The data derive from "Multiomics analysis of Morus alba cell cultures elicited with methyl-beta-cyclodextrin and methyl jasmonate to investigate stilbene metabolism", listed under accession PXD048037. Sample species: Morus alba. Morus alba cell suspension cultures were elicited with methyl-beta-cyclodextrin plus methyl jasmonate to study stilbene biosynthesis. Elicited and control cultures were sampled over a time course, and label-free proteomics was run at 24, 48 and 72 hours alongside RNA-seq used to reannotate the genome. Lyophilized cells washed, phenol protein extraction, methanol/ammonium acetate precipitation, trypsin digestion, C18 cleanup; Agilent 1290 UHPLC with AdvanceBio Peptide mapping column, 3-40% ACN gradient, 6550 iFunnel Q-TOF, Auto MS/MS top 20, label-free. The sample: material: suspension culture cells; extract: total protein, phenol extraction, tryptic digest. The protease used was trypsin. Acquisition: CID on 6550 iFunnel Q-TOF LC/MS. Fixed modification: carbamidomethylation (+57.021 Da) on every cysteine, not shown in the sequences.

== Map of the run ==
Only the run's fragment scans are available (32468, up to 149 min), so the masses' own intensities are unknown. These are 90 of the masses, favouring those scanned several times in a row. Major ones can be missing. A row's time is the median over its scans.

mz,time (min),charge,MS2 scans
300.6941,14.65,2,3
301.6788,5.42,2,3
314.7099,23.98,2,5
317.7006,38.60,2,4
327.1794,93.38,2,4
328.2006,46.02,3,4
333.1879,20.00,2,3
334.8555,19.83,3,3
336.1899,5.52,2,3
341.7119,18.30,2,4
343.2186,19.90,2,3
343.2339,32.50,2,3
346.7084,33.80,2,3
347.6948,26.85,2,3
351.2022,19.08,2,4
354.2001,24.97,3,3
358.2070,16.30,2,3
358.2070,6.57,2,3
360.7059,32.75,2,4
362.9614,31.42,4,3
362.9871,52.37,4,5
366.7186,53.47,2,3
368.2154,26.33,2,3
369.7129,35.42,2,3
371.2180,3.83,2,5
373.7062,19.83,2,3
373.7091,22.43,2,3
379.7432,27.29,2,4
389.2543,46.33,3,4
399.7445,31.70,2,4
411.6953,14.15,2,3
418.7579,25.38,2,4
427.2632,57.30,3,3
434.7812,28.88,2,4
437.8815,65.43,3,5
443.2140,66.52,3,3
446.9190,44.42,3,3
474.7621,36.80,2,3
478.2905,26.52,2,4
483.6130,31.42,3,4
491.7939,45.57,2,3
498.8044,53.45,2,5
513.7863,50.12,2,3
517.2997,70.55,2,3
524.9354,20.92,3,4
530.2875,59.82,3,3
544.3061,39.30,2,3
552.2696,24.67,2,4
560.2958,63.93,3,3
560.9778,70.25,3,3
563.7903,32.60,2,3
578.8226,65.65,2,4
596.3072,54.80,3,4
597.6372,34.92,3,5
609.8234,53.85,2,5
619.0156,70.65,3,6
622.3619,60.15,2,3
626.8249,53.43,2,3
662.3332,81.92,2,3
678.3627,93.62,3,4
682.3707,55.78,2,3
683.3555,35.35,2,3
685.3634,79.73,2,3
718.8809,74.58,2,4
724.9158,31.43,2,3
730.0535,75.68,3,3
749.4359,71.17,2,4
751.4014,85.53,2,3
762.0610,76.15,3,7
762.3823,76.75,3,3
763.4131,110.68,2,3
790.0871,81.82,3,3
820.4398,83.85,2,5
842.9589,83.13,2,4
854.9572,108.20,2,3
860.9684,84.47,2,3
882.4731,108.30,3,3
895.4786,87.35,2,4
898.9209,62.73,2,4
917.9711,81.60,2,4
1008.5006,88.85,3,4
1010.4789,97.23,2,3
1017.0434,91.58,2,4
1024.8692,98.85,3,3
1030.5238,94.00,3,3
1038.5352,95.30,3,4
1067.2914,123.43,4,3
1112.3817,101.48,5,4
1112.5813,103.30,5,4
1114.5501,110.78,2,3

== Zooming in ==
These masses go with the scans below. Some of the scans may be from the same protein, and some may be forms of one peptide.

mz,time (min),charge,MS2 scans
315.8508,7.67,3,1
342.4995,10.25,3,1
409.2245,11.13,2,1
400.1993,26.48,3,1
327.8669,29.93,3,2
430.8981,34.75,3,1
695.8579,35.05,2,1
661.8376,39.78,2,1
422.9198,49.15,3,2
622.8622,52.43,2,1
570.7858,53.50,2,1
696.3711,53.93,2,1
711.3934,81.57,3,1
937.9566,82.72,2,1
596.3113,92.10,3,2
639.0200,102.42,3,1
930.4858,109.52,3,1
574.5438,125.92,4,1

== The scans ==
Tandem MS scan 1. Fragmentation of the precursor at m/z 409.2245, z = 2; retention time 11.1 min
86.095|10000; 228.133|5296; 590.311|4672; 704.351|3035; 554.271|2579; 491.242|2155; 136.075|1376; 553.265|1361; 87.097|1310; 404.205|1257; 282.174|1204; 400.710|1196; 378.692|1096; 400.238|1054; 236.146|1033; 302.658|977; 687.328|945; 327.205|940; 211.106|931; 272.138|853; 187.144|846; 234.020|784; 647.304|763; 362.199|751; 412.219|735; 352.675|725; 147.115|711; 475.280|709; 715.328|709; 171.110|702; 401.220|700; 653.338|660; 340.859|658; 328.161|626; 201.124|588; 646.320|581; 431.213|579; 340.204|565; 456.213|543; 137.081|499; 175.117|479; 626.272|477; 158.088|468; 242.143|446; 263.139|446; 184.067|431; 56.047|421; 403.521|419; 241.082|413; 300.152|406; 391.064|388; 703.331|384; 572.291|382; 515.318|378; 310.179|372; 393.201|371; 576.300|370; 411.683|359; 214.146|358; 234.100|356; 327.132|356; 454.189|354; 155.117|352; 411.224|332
Fragment ions:
147.115,y1
362.199,y3
491.242,y4
590.311,y5
704.351,y6
352.675,y6++
228.133,b2
327.205,b3
572.291,y5-H2O
687.328,y6-NH3
211.106,b2-NH3
310.179,b3-NH3
400.710,precursor-NH3++
86.095,L/I immonium
First choice: LNVETNK [0.85]; alternatively none of these [0.15]

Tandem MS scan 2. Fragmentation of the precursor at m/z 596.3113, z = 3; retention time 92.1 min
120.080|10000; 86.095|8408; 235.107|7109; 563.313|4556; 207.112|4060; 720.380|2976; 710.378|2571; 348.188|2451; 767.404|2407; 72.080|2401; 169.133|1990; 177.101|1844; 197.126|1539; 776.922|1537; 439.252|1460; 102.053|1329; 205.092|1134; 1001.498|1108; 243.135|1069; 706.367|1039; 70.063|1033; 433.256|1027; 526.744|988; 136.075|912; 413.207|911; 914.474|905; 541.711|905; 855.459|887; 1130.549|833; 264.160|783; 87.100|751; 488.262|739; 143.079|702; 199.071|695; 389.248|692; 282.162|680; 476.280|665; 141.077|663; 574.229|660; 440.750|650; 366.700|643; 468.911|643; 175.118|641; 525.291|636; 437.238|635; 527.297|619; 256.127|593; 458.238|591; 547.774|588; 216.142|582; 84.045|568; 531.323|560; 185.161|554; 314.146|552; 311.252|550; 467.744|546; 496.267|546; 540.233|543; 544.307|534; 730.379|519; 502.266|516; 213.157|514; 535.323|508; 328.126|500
Fragment ions:
175.118,y1
389.248,y3
476.280,y4
563.313,y5
282.162,y5++
710.378,y6
767.404,y7
914.474,y8
1001.498,y9
1130.549,y10
720.380,y13++
776.922,y14++
235.107,b2
348.188,b3
544.307,b5
855.459,b8-H2O
207.112,a2
169.133,PV-CO internal
197.126,PV internal
213.157,VI internal
243.135,IE internal
439.252,PVIE internal
70.063,P immonium
72.080,V immonium
84.045,E-H2O immonium
86.095,L/I immonium
102.053,E immonium
120.080,F immonium
136.075,Y immonium
87.100,L/I immonium iso1
First choice: AYLPVIESFGFSSTLR [0.90]

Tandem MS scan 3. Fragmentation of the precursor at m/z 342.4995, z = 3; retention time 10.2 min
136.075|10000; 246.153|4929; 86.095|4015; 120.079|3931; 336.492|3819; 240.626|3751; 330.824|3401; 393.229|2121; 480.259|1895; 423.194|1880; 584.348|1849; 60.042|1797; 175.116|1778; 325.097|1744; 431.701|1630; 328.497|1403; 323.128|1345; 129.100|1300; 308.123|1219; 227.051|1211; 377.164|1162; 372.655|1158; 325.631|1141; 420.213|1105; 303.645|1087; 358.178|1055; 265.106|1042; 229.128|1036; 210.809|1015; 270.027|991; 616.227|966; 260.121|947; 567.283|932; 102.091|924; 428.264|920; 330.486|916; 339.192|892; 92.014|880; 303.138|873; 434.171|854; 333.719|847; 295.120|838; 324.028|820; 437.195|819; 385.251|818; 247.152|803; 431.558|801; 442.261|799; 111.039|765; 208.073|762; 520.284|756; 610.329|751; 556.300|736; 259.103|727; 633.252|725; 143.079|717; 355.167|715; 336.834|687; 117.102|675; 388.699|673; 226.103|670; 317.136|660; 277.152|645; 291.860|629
Fragment ions:
175.116,y1
246.153,y2
393.229,y3
480.259,y4
240.626,y4++
567.283,y5
431.701,y8++
633.252,b6
317.136,b6++
229.128,y2-NH3
423.194,y8-NH3++
308.123,b6-H2O++
336.492,precursor-H2O+++
120.079,F immonium
136.075,Y immonium
First choice: YSHASSFAR [0.99]

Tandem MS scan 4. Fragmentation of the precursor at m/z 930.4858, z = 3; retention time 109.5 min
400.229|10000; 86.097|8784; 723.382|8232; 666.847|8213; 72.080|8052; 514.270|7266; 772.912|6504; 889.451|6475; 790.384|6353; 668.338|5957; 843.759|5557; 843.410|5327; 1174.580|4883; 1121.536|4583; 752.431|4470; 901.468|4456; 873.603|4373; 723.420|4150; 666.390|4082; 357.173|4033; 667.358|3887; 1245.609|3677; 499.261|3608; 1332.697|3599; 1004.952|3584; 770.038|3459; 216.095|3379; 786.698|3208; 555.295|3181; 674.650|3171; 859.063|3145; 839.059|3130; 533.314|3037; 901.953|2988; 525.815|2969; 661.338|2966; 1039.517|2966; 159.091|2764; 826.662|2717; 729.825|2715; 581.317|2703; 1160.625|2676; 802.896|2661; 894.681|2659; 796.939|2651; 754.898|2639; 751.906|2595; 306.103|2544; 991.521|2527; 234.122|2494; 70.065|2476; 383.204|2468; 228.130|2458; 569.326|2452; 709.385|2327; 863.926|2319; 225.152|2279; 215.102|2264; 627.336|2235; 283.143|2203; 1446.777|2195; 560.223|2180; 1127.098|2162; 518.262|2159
Fragment ions: nothing assigned
First choice: none found

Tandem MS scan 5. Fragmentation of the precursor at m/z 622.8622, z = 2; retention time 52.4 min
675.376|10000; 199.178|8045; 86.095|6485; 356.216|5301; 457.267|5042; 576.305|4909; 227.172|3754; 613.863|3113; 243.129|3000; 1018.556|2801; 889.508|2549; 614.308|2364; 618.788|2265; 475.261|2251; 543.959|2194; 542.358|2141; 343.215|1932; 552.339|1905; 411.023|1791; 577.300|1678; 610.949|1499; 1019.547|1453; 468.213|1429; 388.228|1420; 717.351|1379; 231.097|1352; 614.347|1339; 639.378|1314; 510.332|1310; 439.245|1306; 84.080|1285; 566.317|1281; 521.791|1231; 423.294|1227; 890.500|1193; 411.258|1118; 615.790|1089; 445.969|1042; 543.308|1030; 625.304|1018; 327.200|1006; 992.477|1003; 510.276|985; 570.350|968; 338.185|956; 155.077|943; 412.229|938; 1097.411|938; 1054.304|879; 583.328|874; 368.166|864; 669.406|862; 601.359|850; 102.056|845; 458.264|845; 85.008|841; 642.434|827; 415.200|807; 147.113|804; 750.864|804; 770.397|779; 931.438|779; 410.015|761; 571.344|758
Fragment ions: nothing assigned
First choice: unidentified

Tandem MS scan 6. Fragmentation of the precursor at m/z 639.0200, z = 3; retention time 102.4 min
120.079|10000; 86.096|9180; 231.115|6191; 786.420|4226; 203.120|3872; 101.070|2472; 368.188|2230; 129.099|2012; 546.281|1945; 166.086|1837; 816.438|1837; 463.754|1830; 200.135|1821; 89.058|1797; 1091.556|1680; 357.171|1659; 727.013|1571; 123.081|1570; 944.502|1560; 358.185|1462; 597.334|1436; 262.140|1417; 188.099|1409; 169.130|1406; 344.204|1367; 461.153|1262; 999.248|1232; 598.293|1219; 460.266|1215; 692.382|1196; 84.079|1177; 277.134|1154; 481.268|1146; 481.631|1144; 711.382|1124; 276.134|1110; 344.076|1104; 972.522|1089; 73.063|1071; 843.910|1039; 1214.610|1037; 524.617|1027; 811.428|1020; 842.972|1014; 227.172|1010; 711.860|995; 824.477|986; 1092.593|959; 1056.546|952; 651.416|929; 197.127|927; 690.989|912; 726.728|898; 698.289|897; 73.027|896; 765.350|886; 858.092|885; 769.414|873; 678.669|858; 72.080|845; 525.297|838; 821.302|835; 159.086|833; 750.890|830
Fragment ions:
262.140,y2
460.266,y4
816.438,y7
944.502,y8
1091.556,y9
546.281,y9++
786.420,y14++
524.617,y14+++
842.972,y15++
231.115,b2
344.204,b3
597.334,b6
711.382,b7
824.477,b8
1214.610,b11
463.754,y8-H2O++
203.120,a2
197.127,PV internal
276.134,FQ internal
368.188,PVGN internal
72.080,V immonium
84.079,K-NH3 immonium
86.096,L/I immonium
101.070,Q immonium
120.079,F immonium
First choice: MVIPVGNIFQDLQVVDK [0.99]

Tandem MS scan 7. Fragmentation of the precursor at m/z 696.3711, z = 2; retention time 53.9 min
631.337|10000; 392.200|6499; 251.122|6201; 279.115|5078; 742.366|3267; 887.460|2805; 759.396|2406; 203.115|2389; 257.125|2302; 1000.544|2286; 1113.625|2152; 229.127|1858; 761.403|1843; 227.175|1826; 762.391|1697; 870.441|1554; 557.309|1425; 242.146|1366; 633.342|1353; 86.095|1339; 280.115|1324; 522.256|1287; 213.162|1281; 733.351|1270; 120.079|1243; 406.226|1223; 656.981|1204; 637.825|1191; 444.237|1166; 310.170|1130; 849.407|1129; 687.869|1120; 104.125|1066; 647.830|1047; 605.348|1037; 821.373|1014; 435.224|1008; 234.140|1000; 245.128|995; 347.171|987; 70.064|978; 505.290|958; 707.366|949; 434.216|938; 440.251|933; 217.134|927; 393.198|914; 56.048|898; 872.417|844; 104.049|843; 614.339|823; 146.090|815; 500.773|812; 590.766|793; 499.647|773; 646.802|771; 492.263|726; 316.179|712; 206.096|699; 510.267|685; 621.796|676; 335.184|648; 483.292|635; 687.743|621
Fragment ions:
406.226,y4
631.337,y7
316.179,y7++
759.396,y8
887.460,y9
444.237,y9++
1000.544,y10
500.773,y10++
1113.625,y11
557.309,y11++
279.115,b2
392.200,b3
505.290,b4
633.342,b5
761.403,b6
742.366,y8-NH3
870.441,y9-NH3
435.224,y9-H2O++
492.263,y10-NH3++
251.122,a2
605.348,a5
687.869,precursor-NH3++
227.175,LL internal
257.125,QQ internal
483.292,LLQQ internal
70.064,P immonium
86.095,L/I immonium
120.079,F immonium
First choice: FMLLQQPGAATSK [0.99]

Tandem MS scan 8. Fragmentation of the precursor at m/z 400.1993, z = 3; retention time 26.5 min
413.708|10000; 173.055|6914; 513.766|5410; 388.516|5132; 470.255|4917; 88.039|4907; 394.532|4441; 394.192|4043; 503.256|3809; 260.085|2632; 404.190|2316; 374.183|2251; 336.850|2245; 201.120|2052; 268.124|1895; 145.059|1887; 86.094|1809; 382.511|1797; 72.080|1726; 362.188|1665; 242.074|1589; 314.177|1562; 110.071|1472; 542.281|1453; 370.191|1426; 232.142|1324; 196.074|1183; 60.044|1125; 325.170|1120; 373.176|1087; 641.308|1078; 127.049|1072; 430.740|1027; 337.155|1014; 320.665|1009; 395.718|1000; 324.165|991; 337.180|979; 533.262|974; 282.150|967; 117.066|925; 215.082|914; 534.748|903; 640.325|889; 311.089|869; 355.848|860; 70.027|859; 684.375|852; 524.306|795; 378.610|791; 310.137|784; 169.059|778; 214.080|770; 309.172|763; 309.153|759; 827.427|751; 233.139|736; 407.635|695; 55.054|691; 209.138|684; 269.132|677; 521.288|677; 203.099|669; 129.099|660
Fragment ions:
232.142,y2
404.190,y4
503.256,y5
640.325,y6
320.665,y6++
370.191,y7++
413.708,y8++
470.255,y9++
513.766,y10++
542.281,y11++
173.055,b2
260.085,b3
373.176,b4
242.074,b3-H2O
88.039,a1
145.059,a2
394.192,precursor-H2O+++
324.165,SVH internal
60.044,S immonium
72.080,V immonium
86.094,L/I immonium
110.071,H immonium
First choice: DGSLSVHVGDGR [0.99]

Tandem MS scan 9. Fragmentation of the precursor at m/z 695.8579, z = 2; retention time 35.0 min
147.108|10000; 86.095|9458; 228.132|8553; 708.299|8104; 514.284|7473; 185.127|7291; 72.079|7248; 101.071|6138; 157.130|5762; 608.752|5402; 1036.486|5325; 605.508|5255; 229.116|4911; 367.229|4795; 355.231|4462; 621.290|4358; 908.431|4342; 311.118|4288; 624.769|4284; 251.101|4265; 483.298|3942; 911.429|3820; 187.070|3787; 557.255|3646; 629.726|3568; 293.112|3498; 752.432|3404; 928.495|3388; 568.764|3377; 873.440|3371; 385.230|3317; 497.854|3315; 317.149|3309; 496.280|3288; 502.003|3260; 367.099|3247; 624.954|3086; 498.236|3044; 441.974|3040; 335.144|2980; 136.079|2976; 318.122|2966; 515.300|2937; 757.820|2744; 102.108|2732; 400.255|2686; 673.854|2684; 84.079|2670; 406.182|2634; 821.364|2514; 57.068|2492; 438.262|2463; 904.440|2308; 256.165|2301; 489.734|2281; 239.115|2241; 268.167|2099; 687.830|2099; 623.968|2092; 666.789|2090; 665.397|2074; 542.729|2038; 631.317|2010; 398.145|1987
Fragment ions:
335.144,y2
406.182,y3
708.299,y7
908.431,y9
1036.486,y10
185.127,b2
256.165,b3
355.231,b4
483.298,b5
928.495,b10
318.122,y2-NH3
665.397,b7-H2O
752.432,b8-H2O
157.130,a2
72.079,V immonium
86.095,L/I immonium
101.071,Q immonium
First choice: IAAVQSLSGTGACR [0.99]

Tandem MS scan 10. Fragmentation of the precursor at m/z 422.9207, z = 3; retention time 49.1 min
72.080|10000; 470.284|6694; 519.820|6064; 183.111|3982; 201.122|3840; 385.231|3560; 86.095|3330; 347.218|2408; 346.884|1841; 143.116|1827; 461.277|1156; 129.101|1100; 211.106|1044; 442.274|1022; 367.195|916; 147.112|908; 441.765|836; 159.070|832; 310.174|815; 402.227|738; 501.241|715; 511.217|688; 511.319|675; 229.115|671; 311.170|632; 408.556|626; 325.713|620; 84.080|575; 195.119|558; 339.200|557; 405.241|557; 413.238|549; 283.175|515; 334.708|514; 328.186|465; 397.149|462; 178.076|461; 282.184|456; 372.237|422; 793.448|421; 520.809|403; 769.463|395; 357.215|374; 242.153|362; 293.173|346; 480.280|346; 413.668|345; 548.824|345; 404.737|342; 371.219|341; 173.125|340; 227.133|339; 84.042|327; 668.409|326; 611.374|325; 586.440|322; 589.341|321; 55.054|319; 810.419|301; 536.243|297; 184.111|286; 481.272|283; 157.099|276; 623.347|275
Fragment ions:
147.112,y1
668.409,y6
334.708,y6++
769.463,y7
385.231,y7++
441.765,y8++
470.284,y9++
519.820,y10++
346.884,y10+++
229.115,b2
328.186,b3
129.101,y1-H2O
461.277,y9-H2O++
211.106,b2-H2O
310.174,b3-H2O
367.195,b4-H2O
480.280,b5-H2O
201.122,a2
72.080,V immonium
84.080,K-NH3 immonium
86.095,L/I immonium
First choice: EVVGLTGHTLLK [0.99]

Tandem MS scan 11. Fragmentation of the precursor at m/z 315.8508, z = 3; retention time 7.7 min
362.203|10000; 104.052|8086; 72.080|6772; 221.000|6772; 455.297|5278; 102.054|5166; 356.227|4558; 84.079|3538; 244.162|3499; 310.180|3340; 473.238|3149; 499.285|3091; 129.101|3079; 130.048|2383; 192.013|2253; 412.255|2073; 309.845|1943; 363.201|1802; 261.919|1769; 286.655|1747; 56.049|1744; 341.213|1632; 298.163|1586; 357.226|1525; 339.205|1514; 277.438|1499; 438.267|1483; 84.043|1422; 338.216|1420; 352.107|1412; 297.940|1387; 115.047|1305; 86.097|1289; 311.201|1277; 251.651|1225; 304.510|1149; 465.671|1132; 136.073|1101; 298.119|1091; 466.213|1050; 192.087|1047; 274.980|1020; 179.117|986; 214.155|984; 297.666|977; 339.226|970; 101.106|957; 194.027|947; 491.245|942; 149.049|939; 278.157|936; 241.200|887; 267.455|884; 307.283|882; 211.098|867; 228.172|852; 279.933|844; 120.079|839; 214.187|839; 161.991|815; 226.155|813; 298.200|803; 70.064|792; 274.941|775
Relative to scan 1, this peptide measures about 128.10 Da heavier. Recurring here: that scan's y3 and y4. Moved by the same mass: scan 1's b2 to 356.227 (b3 here), b3 to 455.297 (b4 here).
Fragment ions:
362.203,y3
491.245,y4
356.227,b3
455.297,b4
129.101,y1-H2O
473.238,y4-H2O
286.655,y5-H2O++
338.216,b3-H2O
339.205,b3-NH3
438.267,b4-NH3
101.106,a1
309.845,precursor-H2O+++
310.180,precursor-NH3+++
72.080,V immonium
84.043,E-H2O immonium
86.097,L/I immonium
102.054,E immonium
First choice: KLNVETNK [0.75]; alternatively none of these [0.25]

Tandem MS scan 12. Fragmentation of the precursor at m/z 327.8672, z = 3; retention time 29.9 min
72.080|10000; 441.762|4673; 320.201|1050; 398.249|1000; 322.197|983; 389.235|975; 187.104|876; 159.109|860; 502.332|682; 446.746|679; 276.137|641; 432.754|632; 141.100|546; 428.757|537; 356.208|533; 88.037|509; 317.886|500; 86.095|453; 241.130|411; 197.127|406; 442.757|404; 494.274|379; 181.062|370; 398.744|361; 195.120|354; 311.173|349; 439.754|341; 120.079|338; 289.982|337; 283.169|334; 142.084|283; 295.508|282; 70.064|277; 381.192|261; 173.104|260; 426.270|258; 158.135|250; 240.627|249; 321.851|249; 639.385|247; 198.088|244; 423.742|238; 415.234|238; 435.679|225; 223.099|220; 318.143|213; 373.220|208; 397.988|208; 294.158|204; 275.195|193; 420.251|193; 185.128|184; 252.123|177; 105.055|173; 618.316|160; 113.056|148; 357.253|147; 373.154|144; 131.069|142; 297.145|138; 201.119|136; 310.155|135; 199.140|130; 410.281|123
Fragment ions:
502.332,y4
639.385,y5
320.201,y5++
398.249,y7++
441.762,y8++
187.104,b2
240.627,b5++
389.235,y7-H2O++
432.754,y8-H2O++
159.109,a2
72.080,V immonium
86.095,L/I immonium
First choice: VSGVHTLLR [0.75]; alternatively none of these [0.25]

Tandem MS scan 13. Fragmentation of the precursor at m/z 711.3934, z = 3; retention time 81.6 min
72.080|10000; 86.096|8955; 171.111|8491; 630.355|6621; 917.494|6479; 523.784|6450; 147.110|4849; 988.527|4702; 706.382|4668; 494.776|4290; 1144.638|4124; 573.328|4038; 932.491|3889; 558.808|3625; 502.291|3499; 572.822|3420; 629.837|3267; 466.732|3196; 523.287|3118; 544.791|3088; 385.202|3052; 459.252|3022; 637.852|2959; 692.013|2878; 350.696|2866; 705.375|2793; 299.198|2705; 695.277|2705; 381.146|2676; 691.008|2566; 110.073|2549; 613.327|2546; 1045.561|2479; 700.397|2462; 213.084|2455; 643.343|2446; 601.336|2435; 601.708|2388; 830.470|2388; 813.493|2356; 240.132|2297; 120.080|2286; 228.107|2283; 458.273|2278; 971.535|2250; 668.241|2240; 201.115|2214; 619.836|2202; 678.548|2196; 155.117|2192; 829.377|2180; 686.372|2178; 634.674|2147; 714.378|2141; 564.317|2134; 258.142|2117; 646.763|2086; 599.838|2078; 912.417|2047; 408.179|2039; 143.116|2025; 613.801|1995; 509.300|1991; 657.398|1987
Fragment ions:
147.110,y1
502.291,y4
630.355,y5
830.470,y7
917.494,y8
459.252,y8++
988.527,y9
494.776,y9++
171.111,b2
706.382,b7
932.491,b9
1045.561,b10
523.287,b10++
1144.638,b11
572.822,b11++
258.142,y2-NH3
613.327,y5-NH3
971.535,y9-NH3
705.375,y13-NH3++
686.372,b14-H2O++
143.116,a2
72.080,V immonium
86.096,L/I immonium
110.073,H immonium
573.328,b11++ iso1
First choice: AVGVEHIPELVASSIQNIQK [0.99]

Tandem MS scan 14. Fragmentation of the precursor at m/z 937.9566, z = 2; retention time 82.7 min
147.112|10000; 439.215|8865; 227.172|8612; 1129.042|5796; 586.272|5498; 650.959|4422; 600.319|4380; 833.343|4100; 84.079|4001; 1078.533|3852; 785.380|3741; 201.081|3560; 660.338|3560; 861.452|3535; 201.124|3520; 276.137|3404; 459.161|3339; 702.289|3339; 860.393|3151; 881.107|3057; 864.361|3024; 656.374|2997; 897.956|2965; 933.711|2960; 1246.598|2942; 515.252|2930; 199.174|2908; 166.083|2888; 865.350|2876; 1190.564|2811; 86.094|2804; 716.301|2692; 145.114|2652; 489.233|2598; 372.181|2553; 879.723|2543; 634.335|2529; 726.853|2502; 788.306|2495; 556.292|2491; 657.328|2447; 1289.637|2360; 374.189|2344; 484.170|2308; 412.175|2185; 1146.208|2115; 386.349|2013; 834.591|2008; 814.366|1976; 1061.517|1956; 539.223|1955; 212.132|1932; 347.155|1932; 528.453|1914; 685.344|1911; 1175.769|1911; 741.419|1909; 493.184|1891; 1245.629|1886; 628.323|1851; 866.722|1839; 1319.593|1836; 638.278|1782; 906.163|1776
Fragment ions:
147.112,y1
439.215,y3
586.272,y4
657.328,y5
785.380,y6
1061.517,y8
1190.564,y9
1319.593,y10
227.172,b2
556.292,b5
685.344,b6
814.366,b7
1289.637,b11
84.079,K-NH3 immonium
86.094,L/I immonium
First choice: IIEEAEEYIQAFYEK [0.99]

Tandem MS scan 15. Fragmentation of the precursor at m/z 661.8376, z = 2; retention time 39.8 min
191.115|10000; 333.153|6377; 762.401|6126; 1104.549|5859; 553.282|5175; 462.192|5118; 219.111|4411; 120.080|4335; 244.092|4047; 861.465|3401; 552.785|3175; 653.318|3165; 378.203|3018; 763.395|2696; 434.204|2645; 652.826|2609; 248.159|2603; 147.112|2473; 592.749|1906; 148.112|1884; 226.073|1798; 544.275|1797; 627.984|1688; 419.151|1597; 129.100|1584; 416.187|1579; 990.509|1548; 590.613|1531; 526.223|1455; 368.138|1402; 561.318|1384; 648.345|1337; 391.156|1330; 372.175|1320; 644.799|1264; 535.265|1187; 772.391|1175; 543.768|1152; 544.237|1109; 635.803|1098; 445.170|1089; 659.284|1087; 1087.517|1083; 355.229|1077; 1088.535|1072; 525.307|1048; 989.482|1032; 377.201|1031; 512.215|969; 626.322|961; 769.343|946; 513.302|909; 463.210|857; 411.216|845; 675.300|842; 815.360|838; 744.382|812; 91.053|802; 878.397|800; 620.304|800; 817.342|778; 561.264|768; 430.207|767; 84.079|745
Fragment ions:
147.112,y1
248.159,y2
377.201,y3
561.318,y5
648.345,y6
762.401,y7
861.465,y8
990.509,y9
1104.549,y10
552.785,y10++
626.322,y11++
219.111,b2
333.153,b3
462.192,b4
561.264,b5
675.300,b6
129.100,y1-H2O
744.382,y7-H2O
1087.517,y10-NH3
543.768,y10-H2O++
544.275,y10-NH3++
445.170,b4-NH3
544.237,b5-NH3
815.360,b8-H2O
191.115,a2
434.204,a4
652.826,precursor-H2O++
653.318,precursor-NH3++
244.092,NE internal
120.080,F immonium
First choice: AFNEVNSALETK [0.99]

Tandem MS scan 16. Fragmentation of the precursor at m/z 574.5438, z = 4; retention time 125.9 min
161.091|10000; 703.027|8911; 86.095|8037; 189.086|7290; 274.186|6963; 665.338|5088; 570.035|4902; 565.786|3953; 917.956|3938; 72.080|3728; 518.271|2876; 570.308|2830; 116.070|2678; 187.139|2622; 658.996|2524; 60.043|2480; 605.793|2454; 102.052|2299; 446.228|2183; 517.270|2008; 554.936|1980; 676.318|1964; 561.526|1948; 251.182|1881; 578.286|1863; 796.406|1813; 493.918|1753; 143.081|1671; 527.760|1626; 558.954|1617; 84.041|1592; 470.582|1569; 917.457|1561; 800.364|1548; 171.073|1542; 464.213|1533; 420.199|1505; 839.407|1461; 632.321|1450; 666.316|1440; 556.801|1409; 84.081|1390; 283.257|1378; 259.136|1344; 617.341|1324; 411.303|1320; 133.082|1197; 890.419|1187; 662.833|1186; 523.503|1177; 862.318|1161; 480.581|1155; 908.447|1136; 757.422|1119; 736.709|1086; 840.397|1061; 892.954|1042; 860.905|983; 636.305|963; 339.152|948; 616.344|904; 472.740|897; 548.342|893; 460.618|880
Fragment ions:
274.186,y2
446.228,y4
517.270,y5
259.136,y5++
616.344,y6
189.086,b2
171.073,b2-H2O
161.091,a2
570.035,precursor-H2O++++
60.043,S immonium
72.080,V immonium
86.095,L/I immonium
First choice: STLTDSLVAAAGIIAQEVAGDVR with a potassium ion in place of a proton (+37.956 Da) (unlocalised) [0.35]; alternatively none of these [0.65]

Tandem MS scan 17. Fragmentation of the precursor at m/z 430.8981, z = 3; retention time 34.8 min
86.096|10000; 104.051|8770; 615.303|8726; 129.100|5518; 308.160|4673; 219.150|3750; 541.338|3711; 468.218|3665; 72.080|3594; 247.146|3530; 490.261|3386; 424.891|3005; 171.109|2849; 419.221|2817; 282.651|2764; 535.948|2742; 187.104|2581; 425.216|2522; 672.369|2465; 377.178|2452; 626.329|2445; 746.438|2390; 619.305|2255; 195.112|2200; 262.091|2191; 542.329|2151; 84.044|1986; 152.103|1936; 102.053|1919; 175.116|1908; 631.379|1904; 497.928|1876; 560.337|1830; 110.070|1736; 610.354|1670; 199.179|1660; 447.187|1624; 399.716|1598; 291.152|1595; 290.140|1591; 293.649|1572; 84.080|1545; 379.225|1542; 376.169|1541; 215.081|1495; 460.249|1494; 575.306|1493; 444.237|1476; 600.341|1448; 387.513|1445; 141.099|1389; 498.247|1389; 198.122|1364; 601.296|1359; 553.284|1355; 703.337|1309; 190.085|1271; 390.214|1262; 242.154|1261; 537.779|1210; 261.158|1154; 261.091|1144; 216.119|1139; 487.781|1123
Fragment ions:
175.116,y1
195.112,y3++
490.261,y4
619.305,y5
425.216,y7++
541.338,b5
672.369,b6
601.296,y5-H2O
424.891,precursor-H2O+++
72.080,V immonium
84.044,E-H2O immonium
84.080,K-NH3 immonium
104.051,M immonium
First choice: KVAE(+14.02)VMETVDR [0.85]; alternatively none of these [0.15]

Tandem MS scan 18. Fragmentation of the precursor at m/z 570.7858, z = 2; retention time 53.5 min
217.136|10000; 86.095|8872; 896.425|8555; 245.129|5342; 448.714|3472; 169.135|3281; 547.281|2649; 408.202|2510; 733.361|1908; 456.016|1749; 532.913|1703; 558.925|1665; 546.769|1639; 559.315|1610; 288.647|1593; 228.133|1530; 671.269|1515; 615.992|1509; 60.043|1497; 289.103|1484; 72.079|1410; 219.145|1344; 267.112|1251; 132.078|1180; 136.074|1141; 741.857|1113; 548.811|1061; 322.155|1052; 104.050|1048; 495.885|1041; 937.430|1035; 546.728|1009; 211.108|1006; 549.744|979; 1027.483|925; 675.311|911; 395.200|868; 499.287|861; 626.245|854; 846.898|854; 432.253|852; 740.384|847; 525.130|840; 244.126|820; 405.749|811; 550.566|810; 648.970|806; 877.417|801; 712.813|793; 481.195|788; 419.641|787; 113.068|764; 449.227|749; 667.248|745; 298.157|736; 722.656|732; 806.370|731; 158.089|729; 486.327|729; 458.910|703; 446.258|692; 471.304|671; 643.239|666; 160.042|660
Fragment ions:
432.253,y4
547.281,y5
733.361,y6
896.425,y7
448.714,y7++
1027.483,y8
245.129,b2
408.202,b3
217.136,a2
60.043,S immonium
72.079,V immonium
86.095,L/I immonium
104.050,M immonium
136.074,Y immonium
First choice: IMYWDAVSR [0.90]

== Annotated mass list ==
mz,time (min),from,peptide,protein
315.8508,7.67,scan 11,KLNVETNK (uncertain),"Clathrin light chain (W9RNL7), if the peptide is right"
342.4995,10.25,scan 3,YSHASSFAR,arginase (W9RJ66)
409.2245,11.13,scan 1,LNVETNK,Clathrin light chain (W9RNL7)
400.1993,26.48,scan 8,DGSLSVHVGDGR,protein-L-isoaspartate(D-aspartate) O-methyltransferase (W9RSM5)
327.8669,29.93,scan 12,VSGVHTLLR (uncertain),"Putative glutamine amidotransferase-like protein (W9SQ35), if the peptide is right"
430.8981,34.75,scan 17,KVAE(+14.02)VMETVDR,protein-L-isoaspartate(D-aspartate) O-methyltransferase (W9RSM5)
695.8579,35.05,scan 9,IAAVQSLSGTGACR,Aspartate aminotransferase (W9RZ69)
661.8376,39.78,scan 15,AFNEVNSALETK,"ATP synthase subunit d, mitochondrial (W9SNX9)"
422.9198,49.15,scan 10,EVVGLTGHTLLK,2Fe-2S ferredoxin-type domain-containing protein (W9R7K3)
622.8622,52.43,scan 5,unknown,-
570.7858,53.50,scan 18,IMYWDAVSR,Protein-lysine N-methyltransferase L484_027123 (W9S0Z4)
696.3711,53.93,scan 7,FMLLQQPGAATSK,Splicing factor U2af large subunit B (W9QYU1)
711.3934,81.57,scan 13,AVGVEHIPELVASSIQNIQK,protein-L-isoaspartate(D-aspartate) O-methyltransferase (W9RSM5)
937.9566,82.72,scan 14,IIEEAEEYIQAFYEK,Clathrin light chain (W9RNL7)
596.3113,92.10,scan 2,AYLPVIESFGFSSTLR,Elongation factor 2 (W9R0F3)
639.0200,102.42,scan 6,MVIPVGNIFQDLQVVDK,protein-L-isoaspartate(D-aspartate) O-methyltransferase (W9RSM5)
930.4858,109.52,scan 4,unknown,-
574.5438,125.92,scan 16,STLTDSLVAAAGIIAQEVAGDVR + a potassium ion in place of a proton (+37.956 Da) (site open) (only a guess),"Elongation factor 2 (W9R0F3), if the peptide is right"

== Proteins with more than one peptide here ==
- Scans 1 and 14: 2 peptides of Clathrin light chain (L484_012108, W9RNL7, Morus notabilis). These scans cover residues 151-165 and 168-174 of its 322 residues. Scan 11 may belong here too.
- Scans 6, 8, 13 and 17: 4 peptides of protein-L-isoaspartate(D-aspartate) O-methyltransferase (L484_018948, W9RSM5, Morus notabilis). These scans cover residues 179-189, 260-279, 288-299 and 334-350 of its 378 residues.